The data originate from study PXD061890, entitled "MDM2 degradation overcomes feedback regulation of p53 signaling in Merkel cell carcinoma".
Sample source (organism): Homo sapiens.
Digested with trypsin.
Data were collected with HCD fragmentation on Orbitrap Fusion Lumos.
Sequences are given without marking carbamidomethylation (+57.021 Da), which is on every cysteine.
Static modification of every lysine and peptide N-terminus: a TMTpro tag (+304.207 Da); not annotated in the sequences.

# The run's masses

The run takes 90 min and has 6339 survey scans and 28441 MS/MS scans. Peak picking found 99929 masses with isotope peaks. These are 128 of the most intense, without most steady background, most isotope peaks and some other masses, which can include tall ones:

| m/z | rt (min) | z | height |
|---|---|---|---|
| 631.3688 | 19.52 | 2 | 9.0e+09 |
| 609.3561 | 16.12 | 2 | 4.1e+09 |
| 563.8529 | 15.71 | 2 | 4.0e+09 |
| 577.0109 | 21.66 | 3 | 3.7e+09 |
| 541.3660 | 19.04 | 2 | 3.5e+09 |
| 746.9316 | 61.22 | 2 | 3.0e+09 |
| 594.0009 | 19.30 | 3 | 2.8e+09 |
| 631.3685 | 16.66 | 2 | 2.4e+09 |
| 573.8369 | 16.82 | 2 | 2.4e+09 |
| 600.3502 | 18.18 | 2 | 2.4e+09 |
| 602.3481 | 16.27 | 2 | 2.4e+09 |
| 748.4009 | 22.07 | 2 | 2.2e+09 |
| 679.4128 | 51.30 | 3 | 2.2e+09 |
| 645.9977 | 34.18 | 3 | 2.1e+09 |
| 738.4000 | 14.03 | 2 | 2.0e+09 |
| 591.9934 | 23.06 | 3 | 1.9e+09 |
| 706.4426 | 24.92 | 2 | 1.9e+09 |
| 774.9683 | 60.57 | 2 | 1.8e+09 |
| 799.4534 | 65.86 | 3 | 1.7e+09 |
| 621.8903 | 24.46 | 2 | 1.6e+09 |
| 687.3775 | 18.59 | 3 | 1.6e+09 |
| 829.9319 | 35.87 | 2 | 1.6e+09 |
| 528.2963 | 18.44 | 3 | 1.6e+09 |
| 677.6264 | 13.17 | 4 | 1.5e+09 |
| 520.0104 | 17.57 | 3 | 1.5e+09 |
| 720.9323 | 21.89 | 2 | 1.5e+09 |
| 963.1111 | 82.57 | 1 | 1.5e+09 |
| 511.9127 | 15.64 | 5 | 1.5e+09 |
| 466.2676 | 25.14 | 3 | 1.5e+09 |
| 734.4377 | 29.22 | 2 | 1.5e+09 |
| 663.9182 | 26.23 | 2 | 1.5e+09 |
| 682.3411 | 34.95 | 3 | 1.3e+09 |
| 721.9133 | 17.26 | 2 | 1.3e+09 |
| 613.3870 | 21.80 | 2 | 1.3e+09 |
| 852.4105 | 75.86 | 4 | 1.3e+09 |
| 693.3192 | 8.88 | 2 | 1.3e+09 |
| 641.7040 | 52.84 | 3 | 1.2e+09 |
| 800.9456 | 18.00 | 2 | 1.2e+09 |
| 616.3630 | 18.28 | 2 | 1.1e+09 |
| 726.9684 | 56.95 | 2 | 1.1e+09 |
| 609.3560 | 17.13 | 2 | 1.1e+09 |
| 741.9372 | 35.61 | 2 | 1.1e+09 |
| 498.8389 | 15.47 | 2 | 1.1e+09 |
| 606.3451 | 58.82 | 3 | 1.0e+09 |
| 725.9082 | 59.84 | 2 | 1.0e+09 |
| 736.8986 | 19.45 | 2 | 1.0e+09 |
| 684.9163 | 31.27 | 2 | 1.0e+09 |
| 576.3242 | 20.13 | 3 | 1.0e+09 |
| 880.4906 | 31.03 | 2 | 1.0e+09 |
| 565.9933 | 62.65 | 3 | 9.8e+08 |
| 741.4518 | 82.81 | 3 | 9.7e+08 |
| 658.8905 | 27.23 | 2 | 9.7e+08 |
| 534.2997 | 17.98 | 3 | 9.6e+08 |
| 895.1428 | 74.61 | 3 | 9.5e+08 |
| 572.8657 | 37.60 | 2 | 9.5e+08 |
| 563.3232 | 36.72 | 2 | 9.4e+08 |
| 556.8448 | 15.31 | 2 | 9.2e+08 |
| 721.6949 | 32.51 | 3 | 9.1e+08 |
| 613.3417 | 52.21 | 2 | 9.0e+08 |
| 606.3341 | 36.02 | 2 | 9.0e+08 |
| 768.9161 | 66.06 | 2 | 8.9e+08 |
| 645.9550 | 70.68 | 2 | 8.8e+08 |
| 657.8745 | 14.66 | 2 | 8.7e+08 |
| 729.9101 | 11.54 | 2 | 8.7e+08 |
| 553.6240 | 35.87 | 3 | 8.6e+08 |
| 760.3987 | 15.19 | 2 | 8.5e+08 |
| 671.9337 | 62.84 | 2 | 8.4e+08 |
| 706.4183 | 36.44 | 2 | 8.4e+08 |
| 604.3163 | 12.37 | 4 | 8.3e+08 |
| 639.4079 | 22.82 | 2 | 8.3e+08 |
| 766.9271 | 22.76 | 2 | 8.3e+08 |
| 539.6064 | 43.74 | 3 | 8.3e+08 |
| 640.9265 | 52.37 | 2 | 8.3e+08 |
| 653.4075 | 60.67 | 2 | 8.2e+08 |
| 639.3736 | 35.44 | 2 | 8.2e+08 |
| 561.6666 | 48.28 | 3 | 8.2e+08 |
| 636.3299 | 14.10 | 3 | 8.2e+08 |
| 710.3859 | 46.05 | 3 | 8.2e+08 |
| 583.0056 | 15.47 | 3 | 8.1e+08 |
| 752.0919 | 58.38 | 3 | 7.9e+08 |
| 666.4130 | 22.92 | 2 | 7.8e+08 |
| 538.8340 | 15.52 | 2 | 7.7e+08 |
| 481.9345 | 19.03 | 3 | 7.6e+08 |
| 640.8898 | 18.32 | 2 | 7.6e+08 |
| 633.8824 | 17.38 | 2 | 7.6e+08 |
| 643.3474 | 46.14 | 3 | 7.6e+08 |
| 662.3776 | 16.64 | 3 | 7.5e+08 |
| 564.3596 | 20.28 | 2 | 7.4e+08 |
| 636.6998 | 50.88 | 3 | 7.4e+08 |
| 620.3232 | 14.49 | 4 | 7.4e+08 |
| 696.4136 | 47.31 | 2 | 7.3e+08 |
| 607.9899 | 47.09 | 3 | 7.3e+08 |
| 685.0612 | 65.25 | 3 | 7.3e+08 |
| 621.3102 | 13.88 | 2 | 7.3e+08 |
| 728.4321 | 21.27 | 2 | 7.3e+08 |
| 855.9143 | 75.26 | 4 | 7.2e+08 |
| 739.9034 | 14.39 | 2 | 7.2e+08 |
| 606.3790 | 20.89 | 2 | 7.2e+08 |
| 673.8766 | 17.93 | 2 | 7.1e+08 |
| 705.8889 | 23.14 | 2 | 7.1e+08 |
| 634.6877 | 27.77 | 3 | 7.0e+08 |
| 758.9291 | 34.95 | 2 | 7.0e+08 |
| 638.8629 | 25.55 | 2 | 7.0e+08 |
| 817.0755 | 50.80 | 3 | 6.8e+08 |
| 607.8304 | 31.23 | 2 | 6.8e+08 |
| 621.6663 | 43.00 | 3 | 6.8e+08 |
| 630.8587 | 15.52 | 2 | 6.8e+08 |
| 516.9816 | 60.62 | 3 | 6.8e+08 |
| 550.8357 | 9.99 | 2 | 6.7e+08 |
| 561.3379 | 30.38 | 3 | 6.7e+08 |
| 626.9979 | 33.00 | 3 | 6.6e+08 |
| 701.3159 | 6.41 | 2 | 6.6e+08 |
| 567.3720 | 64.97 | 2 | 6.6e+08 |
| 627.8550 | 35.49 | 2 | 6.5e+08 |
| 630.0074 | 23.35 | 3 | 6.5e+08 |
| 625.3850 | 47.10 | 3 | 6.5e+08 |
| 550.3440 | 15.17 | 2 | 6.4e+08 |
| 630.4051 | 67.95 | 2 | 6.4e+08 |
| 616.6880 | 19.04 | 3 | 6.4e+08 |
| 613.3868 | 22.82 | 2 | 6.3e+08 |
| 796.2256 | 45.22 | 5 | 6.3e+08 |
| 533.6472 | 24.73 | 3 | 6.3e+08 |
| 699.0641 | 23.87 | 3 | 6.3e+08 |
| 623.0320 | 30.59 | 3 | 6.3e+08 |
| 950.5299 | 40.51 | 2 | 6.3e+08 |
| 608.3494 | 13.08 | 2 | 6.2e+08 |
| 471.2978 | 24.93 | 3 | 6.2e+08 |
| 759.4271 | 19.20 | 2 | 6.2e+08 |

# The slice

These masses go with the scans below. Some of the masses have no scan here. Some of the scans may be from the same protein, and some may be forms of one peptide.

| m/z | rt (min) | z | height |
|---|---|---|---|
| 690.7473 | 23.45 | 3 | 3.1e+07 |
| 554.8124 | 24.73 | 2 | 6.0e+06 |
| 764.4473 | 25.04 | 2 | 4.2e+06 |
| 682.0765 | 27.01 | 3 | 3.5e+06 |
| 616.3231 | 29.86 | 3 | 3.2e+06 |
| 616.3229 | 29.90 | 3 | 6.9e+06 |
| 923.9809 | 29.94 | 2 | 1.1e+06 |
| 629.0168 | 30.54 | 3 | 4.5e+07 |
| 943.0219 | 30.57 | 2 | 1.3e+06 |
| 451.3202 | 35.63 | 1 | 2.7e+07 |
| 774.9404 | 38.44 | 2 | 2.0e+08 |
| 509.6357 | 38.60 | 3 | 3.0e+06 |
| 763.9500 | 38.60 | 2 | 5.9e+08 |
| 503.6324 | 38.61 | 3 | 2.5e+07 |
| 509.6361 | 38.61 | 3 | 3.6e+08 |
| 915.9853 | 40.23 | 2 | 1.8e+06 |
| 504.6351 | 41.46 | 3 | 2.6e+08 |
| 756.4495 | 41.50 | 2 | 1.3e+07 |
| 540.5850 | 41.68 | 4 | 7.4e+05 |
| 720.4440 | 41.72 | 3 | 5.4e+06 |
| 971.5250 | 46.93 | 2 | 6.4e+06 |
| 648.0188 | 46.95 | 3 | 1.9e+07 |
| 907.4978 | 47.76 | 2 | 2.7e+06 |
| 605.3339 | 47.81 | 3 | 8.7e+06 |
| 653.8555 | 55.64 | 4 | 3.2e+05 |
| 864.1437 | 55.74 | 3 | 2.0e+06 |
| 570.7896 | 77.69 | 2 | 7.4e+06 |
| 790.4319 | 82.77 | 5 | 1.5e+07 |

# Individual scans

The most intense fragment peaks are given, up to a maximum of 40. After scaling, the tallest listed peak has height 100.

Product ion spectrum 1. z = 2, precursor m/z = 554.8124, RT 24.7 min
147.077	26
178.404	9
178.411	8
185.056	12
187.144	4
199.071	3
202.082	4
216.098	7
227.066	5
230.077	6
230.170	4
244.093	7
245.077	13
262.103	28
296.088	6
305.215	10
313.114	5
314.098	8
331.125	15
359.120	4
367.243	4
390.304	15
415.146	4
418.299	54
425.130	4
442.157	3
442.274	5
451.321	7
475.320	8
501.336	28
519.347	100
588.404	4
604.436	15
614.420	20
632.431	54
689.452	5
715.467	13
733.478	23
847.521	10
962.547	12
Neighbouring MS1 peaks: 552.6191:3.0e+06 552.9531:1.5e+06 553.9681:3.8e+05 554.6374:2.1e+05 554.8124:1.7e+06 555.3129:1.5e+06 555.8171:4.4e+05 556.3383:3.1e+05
Match: ITITNDQ
Reliability: 0.99
Protein: Endoplasmic reticulum chaperone BiP (HSPA5, P11021)
Explained peaks:
b(2)+ 519.347
b(1)+ 418.299
b(3)+ 632.431
b(2)-H2O+ 501.336
y(2)+ 262.103
y(1)+ 147.077
b(4)+ 733.478
b(3)-H2O+ 614.420
a(1)+ 390.304
internal-TND 331.125
a(3)+ 604.436
b(4)-H2O+ 715.467
y(2)-NH3+ 245.077
b(6)+ 962.547
cleaved tag 305.215
b(5)+ 847.521
y(2)-H2O+ 244.093
internal-TN 216.098
internal-ND 230.077
internal-TND-H2O 313.114
internal-ND-CO 202.082
y(3)-NH3+ 359.120

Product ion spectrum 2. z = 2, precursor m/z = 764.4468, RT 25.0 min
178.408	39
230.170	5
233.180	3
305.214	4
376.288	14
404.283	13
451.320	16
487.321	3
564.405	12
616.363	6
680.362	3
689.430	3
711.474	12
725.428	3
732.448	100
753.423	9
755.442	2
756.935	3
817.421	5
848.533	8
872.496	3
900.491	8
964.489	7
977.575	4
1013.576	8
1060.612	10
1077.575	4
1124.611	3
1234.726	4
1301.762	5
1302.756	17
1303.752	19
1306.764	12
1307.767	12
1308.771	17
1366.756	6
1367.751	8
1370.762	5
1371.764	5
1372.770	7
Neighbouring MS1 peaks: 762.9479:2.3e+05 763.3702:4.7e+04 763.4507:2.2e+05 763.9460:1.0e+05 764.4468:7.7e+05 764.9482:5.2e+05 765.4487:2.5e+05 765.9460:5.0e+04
Match: VM(ox)EHFIK
Reliability: 0.99
Protein: Endoplasmic reticulum chaperone BiP (HSPA5, P11021)
Explained peaks:
parent-CH4SO++ 732.448
y(1)+ 451.320
a(1)+ 376.288
b(1)+ 404.283
y(3)+ 711.474
y(2)+ 564.405
y(6)-CH4SO+ 1060.612
b(4)-CH4SO+ 753.423
y(4)+ 848.533
b(6)-CH4SO+ 1013.576
b(5)-CH4SO+ 900.491
b(5)+ 964.489
b(3)-CH4SO+ 616.363
b(4)+ 817.421
cleaved tag 305.214
b(6)+ 1077.575
y(5)+ 977.575
b(3)+ 680.362
y(6)+ 1124.611
b(2)-CH4SO+ 487.321
parent-H2O++ 755.442

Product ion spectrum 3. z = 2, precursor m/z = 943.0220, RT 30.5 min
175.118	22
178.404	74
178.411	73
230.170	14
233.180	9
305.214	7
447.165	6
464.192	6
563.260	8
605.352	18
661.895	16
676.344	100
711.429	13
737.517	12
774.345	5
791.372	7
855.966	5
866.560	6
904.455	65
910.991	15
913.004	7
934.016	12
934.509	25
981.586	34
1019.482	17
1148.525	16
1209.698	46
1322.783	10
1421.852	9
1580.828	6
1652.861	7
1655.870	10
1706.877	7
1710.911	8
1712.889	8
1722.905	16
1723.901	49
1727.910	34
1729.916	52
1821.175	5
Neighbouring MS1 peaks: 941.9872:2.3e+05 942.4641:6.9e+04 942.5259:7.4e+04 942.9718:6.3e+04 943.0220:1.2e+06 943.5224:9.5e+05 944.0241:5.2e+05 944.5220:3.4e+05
Match: KEDLDIVCER
Reliability: 0.99
Protein: DNA mismatch repair protein Mlh1 (MLH1, P40692)
Explained peaks:
y(5)+ 676.344
y(7)+ 904.455
b(5)+ 1209.698
b(3)+ 981.586
parent-NH3++ 934.509
y(1)+ 175.118
b(5)++ 605.352
y(8)+ 1019.482
y(9)+ 1148.525
b(6)++ 661.895
b(7)++ 711.429
b(1)+ 737.517
parent-H2O++ 934.016
b(6)+ 1322.783
b(7)+ 1421.852
y(4)+ 563.260
b(9)+ 1710.911
y(6)+ 791.372
cleaved tag 305.214
y(3)+ 464.192
y(3)-NH3+ 447.165
b(2)+ 866.560
y(6)-NH3+ 774.345
b(9)++ 855.966

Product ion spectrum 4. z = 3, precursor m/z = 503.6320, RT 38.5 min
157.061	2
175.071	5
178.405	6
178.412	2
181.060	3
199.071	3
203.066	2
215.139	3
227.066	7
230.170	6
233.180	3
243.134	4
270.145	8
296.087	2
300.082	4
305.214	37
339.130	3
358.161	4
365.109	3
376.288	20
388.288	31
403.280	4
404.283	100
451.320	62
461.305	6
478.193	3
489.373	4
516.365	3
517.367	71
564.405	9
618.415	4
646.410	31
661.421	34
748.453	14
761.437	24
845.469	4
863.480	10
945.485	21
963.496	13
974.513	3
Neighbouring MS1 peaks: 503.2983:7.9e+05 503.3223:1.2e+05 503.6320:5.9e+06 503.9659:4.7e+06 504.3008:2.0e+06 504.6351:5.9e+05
Match: VLEDSD(-h2o)LK
Reliability: 0.80
Competing matches: VLEDS(-h2o)DLK (confidence 0.10)
Protein: Endoplasmic reticulum chaperone BiP (HSPA5, P11021)
Explained peaks for the first candidate:
b(1)+ 404.283
b(2)+ 517.367
y(1)+ 451.320
cleaved tag 305.214
y(3)+ 661.421
b(3)+ 646.410
b(4)+ 761.437
b(6)+ 945.485
a(1)+ 376.288
y(4)+ 748.453
y(5)+ 863.480
y(2)+ 564.405
internal-DS-CO 175.071
a(2)+ 489.373
a(3)+ 618.415
y(5)-H2O+ 845.469
internal-LE 243.134
internal-LED 358.161
internal-DSD(-h2o) 300.082
y(6)-H2O+ 974.513
internal-LE-CO 215.139
internal-DS 203.066

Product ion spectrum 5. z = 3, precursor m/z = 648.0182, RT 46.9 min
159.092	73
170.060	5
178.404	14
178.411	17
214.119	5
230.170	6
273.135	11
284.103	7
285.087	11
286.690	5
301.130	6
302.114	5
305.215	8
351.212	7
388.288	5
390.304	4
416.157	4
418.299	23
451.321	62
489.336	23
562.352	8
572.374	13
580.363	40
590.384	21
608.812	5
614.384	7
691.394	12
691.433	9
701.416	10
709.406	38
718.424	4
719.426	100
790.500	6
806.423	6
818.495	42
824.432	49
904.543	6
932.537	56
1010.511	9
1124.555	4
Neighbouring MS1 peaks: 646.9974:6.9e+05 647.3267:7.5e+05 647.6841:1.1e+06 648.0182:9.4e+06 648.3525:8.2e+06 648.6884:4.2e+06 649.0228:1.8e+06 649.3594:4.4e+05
Match: LATEVNWDEEK
Reliability: 0.99
Protein: DNA mismatch repair protein Mlh1 (MLH1, P40692)
Explained peaks:
b(4)+ 719.426
imm. W 159.092
y(1)+ 451.321
b(6)+ 932.537
y(4)+ 824.432
b(5)+ 818.495
y(2)+ 580.363
y(3)+ 709.406
b(1)+ 418.299
b(2)+ 489.336
b(3)+ 590.384
b(3)-H2O+ 572.374
y(3)-H2O+ 691.394
internal-NW-CO 273.135
b(4)-H2O+ 701.416
y(5)+ 1010.511
a(4)+ 691.433
cleaved tag 305.215
y(2)-H2O+ 562.352
a(5)+ 790.500
y(4)-H2O+ 806.423
internal-NW 301.130
a(6)+ 904.543
internal-VN 214.119
internal-WD 302.114
internal-NWD 416.157
a(1)+ 390.304
y(6)+ 1124.555

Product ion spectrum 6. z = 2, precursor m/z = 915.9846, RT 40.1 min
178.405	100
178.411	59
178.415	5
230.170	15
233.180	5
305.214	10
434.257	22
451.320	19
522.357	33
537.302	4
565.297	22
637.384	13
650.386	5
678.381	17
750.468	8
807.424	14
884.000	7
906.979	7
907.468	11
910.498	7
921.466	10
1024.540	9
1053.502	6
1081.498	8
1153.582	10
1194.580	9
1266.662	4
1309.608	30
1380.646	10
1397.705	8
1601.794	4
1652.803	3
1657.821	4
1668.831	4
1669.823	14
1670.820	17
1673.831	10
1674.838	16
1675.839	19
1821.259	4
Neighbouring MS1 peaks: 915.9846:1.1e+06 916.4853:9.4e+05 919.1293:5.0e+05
Match: EMIENCLDAK
Reliability: 0.99
Protein: DNA mismatch repair protein Mlh1 (MLH1, P40692)
Explained peaks:
y(2)+ 522.357
b(8)+ 1309.608
b(2)+ 565.297
b(1)+ 434.257
y(1)+ 451.320
b(3)+ 678.381
b(4)+ 807.424
y(3)+ 637.384
parent-NH3++ 907.468
cleaved tag 305.214
y(7)+ 1153.582
b(9)+ 1380.646
b(5)+ 921.466
b(7)+ 1194.580
y(6)+ 1024.540
b(6)+ 1081.498
y(4)+ 750.468
y(9)+ 1397.705
parent-H2O++ 906.979
y(5)+ 910.498
a(6)+ 1053.502
a(3)+ 650.386
y(8)+ 1266.662
a(2)+ 537.302

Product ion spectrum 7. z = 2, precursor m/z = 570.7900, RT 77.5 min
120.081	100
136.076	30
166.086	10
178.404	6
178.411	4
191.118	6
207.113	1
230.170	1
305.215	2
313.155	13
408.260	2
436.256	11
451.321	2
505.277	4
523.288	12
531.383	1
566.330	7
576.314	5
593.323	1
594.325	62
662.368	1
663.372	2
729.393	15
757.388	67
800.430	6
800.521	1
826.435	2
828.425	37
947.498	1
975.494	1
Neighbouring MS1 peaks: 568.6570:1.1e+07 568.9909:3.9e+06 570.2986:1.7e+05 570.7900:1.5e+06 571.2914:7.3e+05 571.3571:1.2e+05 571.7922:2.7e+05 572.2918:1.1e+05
Match: MSAYAFF
Reliability: 0.99
Protein: High mobility group protein B3 (HMGB3, O15347)
Explained peaks:
imm. F 120.081
b(4)+ 757.388
b(3)+ 594.325
b(5)+ 828.425
imm. Y 136.076
a(4)+ 729.393
y(2)+ 313.155
b(2)+ 523.288
b(1)+ 436.256
y(1)+ 166.086
a(3)+ 566.330
a(5)+ 800.430
b(3)-H2O+ 576.314
b(2)-H2O+ 505.277
a(1)+ 408.260
cleaved tag 305.215
a(6)+ 947.498
b(6)+ 975.494

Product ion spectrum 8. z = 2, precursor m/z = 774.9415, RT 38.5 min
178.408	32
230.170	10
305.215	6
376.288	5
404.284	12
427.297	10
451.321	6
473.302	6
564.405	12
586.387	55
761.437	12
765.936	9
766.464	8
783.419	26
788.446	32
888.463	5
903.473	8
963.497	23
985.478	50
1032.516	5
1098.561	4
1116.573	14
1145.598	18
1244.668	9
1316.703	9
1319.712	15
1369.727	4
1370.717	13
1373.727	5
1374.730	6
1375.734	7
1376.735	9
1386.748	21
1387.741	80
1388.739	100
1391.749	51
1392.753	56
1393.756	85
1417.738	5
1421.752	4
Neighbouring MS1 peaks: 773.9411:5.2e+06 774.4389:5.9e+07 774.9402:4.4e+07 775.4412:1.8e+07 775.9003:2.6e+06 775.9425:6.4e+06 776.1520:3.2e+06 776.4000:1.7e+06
Match: VLEDSDLK and a sodium ion in place of a proton (+21.982 Da), position not fixed by the fragments
Reliability: 0.90
Protein: Endoplasmic reticulum chaperone BiP (HSPA5, P11021)
Explained peaks:
b(6)+ 985.478
b(4)+ 783.419
y(7)+ 1145.598
b(1)+ 404.284
y(2)+ 564.405
parent-H2O++ 765.936
y(5)+ 903.473
y(4)+ 766.464
cleaved tag 305.215
y(1)+ 451.321
y(6)+ 1032.516
a(1)+ 376.288
b(7)+ 1098.561

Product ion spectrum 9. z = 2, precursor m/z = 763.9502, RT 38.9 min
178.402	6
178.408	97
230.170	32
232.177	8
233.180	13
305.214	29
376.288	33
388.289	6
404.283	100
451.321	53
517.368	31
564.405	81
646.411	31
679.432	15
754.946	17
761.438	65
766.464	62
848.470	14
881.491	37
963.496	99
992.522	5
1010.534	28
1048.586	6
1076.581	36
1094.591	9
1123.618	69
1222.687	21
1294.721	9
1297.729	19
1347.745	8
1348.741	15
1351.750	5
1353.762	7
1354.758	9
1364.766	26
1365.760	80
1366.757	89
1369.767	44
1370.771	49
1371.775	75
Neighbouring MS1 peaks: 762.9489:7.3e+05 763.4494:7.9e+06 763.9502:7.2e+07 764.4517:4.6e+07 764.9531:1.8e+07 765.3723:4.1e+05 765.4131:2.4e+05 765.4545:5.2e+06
Compared with scan 8, this peptide measures about 21.98 Da lighter. Shared peaks include that scan's b(1)+, y(1)+, y(2)+ and y(4)+. Shifted by that mass: scan 8's b(4)+ to 761.438, b(6)+ to 963.496, b(7)+ to 1076.581, y(5)+ to 881.491, y(6)+ to 1010.534.
Match: VLEDSDLK
Reliability: 0.99
Protein: Endoplasmic reticulum chaperone BiP (HSPA5, P11021)
Explained peaks:
b(1)+ 404.283
b(6)+ 963.496
y(2)+ 564.405
y(7)+ 1123.618
b(4)+ 761.438
y(4)+ 766.464
y(1)+ 451.321
y(5)+ 881.491
b(7)+ 1076.581
a(1)+ 376.288
b(3)+ 646.411
b(2)+ 517.368
cleaved tag 305.214
y(6)+ 1010.534
parent-H2O++ 754.946
y(3)+ 679.432
b(5)+ 848.470
a(7)+ 1048.586
y(6)-H2O+ 992.522

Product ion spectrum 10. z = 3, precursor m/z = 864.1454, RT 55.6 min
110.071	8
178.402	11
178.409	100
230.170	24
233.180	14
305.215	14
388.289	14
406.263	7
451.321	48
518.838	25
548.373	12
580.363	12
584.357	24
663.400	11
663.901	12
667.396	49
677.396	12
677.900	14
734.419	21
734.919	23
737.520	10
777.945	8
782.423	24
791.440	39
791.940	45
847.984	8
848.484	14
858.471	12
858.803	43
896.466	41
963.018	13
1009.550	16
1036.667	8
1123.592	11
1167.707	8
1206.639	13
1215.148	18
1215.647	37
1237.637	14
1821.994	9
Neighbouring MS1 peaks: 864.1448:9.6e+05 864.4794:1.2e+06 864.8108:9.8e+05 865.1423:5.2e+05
Match: KLGEMWNNLNDSEK
Reliability: 0.99
Protein: High mobility group protein B3 (HMGB3, O15347)
Explained peaks:
y(3)+ 667.396
y(1)+ 451.321
b(8)++ isotope 791.940
y(5)+ 896.466
b(8)++ 791.440
b(4)++ 518.838
b(5)++ 584.357
y(4)+ 782.423
b(7)++ isotope 734.919
b(7)++ 734.419
y(6)+ 1009.550
b(9)++ isotope 848.484
cleaved tag 305.215
y(8)+ 1237.637
b(6)++ isotope 677.900
b(6)++ 677.396
parent-NH3+++ 858.471
y(2)+ 580.363
y(7)+ 1123.592
b(1)+ 737.520
b(5)+ 1167.707
b(4)+ 1036.667
b(9)++ 847.984

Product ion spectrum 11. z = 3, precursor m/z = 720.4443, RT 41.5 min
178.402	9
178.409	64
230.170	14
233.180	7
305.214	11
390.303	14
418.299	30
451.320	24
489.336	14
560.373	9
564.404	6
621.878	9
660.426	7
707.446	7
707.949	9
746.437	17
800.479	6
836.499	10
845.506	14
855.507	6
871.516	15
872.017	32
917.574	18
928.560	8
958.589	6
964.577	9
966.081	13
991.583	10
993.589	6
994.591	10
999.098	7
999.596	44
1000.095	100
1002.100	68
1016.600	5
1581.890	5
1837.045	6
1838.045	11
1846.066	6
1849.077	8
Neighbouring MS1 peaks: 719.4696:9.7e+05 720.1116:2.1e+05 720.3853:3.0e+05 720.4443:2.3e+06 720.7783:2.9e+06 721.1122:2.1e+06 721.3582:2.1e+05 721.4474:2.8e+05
Match: IAAGEVIQRPANAIK
Reliability: 0.99
Protein: DNA mismatch repair protein Mlh1 (MLH1, P40692)
Explained peaks:
b(1)+ 418.299
y(1)+ 451.320
y(6)+ 917.574
b(5)+ 746.437
y(14)++ 871.516
b(6)+ 845.506
b(2)+ 489.336
a(1)+ 390.303
cleaved tag 305.214
b(9)++ 621.878
b(3)+ 560.373
y(10)++ isotope 707.949
y(10)++ 707.446
y(2)+ 564.404
y(12)++ 800.479
b(7)+ 958.589

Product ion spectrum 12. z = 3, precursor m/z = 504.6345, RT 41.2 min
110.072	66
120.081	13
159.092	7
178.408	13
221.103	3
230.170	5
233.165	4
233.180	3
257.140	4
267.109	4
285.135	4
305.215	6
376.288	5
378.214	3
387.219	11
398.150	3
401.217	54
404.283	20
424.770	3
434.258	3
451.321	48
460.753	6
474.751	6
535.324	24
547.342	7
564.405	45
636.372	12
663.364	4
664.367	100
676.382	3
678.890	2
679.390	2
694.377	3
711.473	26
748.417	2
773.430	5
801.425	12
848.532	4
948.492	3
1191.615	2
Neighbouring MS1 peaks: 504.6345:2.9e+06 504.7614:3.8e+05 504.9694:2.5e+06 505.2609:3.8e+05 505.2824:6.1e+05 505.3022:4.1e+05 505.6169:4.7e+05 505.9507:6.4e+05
Compared with scan 2, this peptide measures about 16.00 Da lighter. The peaks in common include scan 2's b(1)+, y(1)+, y(2)+, y(3)+ and y(4)+. Moved by the same mass: scan 2's b(3)+ to 664.367, b(4)+ to 801.425, b(5)+ to 948.492.
Match: VMEHFIK
Reliability: 0.99
Protein: Endoplasmic reticulum chaperone BiP (HSPA5, P11021)
Explained peaks:
b(3)+ 664.367
imm. H 110.072
b(4)++ 401.217
y(1)+ 451.321
y(2)+ 564.405
y(3)+ 711.473
b(2)+ 535.324
b(1)+ 404.283
imm. F 120.081
b(4)+ 801.425
a(3)+ 636.372
cleaved tag 305.215
b(5)++ 474.751
a(4)+ 773.430
a(1)+ 376.288
internal-HF 285.135
internal-HF-CO 257.140
internal-EH 267.109
y(4)+ 848.532
y(4)++ 424.770
b(5)+ 948.492
internal-MEH 398.150

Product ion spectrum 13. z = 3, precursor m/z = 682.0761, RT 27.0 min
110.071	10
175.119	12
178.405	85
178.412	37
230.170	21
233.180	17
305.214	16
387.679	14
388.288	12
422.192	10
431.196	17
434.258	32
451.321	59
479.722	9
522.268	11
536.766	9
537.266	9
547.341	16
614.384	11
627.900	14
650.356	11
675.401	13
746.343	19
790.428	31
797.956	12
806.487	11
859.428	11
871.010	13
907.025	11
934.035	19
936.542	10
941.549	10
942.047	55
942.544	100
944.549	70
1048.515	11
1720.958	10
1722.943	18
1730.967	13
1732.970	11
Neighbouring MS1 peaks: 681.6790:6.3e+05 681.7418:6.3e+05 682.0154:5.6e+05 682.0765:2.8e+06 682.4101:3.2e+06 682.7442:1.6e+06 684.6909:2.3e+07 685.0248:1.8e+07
Match: EIQDEELKK
Reliability: 0.99
Protein: AP-5 complex subunit zeta-1 (AP5Z1, O43299)
Explained peaks:
y(1)+ 451.321
b(1)+ 434.258
b(4)+ 790.428
b(2)+ 547.341
cleaved tag 305.214
y(5)++ 627.900
b(3)+ 675.401
b(6)+ 1048.515

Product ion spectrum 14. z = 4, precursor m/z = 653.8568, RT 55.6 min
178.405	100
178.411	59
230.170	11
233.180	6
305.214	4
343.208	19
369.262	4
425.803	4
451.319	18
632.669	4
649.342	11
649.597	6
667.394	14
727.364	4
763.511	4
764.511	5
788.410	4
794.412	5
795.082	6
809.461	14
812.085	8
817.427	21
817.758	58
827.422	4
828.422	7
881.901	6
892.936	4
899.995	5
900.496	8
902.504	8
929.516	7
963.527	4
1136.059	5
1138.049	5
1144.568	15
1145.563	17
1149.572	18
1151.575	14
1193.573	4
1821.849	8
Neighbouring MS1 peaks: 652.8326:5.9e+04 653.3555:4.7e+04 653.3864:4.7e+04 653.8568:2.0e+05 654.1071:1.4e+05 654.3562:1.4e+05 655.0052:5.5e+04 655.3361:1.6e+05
Match: no reliable match

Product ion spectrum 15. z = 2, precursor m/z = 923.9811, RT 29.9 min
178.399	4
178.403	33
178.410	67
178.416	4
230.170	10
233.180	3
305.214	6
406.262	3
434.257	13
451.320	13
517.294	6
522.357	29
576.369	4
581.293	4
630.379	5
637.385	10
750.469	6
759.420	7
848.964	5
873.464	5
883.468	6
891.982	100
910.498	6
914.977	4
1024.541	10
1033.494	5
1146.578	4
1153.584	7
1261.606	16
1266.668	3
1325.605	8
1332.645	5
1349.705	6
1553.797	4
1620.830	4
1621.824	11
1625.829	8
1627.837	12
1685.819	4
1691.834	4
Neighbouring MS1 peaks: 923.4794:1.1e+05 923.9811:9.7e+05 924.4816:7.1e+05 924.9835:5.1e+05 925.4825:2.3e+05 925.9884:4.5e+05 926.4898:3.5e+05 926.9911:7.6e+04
Relative to scan 6, the neutral mass is about 15.99 Da heavier. The peaks in common include scan 6's y(1)+, y(2)+, y(3)+, y(4)+, y(5)+, y(6)+, y(7)+ and y(8)+. Moved by the same mass: scan 6's b(2)+ to 581.293, b(8)+ to 1325.605.
Match: EM(ox)IENCLDAK
Reliability: 0.99
Protein: DNA mismatch repair protein Mlh1 (MLH1, P40692)
Explained peaks:
parent-CH4SO++ 891.982
y(2)+ 522.357
b(8)-CH4SO+ 1261.606
y(1)+ 451.320
b(1)+ 434.257
y(6)+ 1024.541
y(3)+ 637.385
b(8)+ 1325.605
b(4)-CH4SO+ 759.420
y(7)+ 1153.584
y(5)+ 910.498
y(9)-CH4SO+ 1349.705
b(2)-CH4SO+ 517.294
y(4)+ 750.469
cleaved tag 305.214
b(5)-CH4SO+ 873.464
b(9)-CH4SO+ 1332.645
b(3)-CH4SO+ 630.379
b(6)-CH4SO+ 1033.494
b(2)+ 581.293
b(7)-CH4SO+ 1146.578
parent-H2O++ 914.977
y(8)+ 1266.668
a(1)+ 406.262

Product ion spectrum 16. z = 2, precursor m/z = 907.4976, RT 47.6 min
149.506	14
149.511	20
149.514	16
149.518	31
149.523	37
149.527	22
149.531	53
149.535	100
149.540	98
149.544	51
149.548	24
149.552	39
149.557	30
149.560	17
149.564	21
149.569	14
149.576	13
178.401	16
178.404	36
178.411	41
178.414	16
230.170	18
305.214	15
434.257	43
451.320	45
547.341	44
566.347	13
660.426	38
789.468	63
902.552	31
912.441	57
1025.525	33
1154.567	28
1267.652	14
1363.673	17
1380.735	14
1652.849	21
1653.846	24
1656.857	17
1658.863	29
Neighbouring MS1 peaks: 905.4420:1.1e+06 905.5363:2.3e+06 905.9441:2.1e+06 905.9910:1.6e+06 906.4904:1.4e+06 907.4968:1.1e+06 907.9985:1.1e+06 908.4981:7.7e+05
Match: ELIEIGCEDK
Reliability: 0.99
Protein: DNA mismatch repair protein Mlh1 (MLH1, P40692)
Explained peaks:
b(4)+ 789.468
y(5)+ 912.441
y(1)+ 451.320
b(2)+ 547.341
b(1)+ 434.257
b(3)+ 660.426
y(6)+ 1025.525
b(5)+ 902.552
y(7)+ 1154.567
b(9)+ 1363.673
cleaved tag 305.214
y(9)+ 1380.735
y(8)+ 1267.652
y(2)+ 566.347

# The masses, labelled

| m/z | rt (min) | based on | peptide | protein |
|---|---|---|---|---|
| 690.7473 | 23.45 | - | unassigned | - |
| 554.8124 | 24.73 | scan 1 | ITITNDQ | HSPA5 |
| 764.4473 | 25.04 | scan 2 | VM(ox)EHFIK | HSPA5 |
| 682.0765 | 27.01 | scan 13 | EIQDEELKK | AP5Z1 |
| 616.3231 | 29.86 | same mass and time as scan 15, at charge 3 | EM(ox)IENCLDAK | MLH1 |
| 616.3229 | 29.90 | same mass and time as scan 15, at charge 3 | EM(ox)IENCLDAK | MLH1 |
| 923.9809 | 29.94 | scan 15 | EM(ox)IENCLDAK | MLH1 |
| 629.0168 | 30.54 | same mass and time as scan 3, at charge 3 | KEDLDIVCER | MLH1 |
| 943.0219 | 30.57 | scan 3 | KEDLDIVCER | MLH1 |
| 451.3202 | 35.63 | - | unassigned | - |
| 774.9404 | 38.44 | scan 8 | VLEDSDLK with a sodium ion in place of a proton (+21.982 Da); the site is not settled | HSPA5 |
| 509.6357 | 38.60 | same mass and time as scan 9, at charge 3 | VLEDSDLK | HSPA5 |
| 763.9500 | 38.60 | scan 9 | VLEDSDLK | HSPA5 |
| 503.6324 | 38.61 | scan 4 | VLEDSD(-h2o)LK (site uncertain) | HSPA5 |
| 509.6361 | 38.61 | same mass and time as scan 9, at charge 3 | VLEDSDLK | HSPA5 |
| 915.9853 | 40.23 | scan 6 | EMIENCLDAK | MLH1 |
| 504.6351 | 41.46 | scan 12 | VMEHFIK | HSPA5 |
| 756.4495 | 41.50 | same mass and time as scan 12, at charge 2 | VMEHFIK | HSPA5 |
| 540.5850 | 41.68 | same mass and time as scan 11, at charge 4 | IAAGEVIQRPANAIK | MLH1 |
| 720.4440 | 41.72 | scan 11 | IAAGEVIQRPANAIK | MLH1 |
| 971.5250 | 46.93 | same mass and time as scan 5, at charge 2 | LATEVNWDEEK | MLH1 |
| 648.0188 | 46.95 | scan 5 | LATEVNWDEEK | MLH1 |
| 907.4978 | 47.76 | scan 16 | ELIEIGCEDK | MLH1 |
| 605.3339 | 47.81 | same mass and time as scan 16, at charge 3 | ELIEIGCEDK | MLH1 |
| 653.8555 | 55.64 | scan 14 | unassigned | - |
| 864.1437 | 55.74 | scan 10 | KLGEMWNNLNDSEK | HMGB3 |
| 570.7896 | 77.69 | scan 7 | MSAYAFF | HMGB3 |
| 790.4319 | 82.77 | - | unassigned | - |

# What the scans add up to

- Scans 1, 2, 4, 8, 9 and 12: 3 peptides of Endoplasmic reticulum chaperone BiP (HSPA5, P11021). These scans cover residues 262-268, 345-352 and 524-530 of its 654 residues.
- Scans 3, 5, 6, 11, 15 and 16: 5 peptides of DNA mismatch repair protein Mlh1 (MLH1, P40692). These scans cover residues 19-43, 70-79, 227-236 and 660-670 of its 756 residues.
- Scans 7 and 10: 2 peptides of High mobility group protein B3 (HMGB3, O15347). These scans cover residues 13-19 and 126-139 of its 200 residues.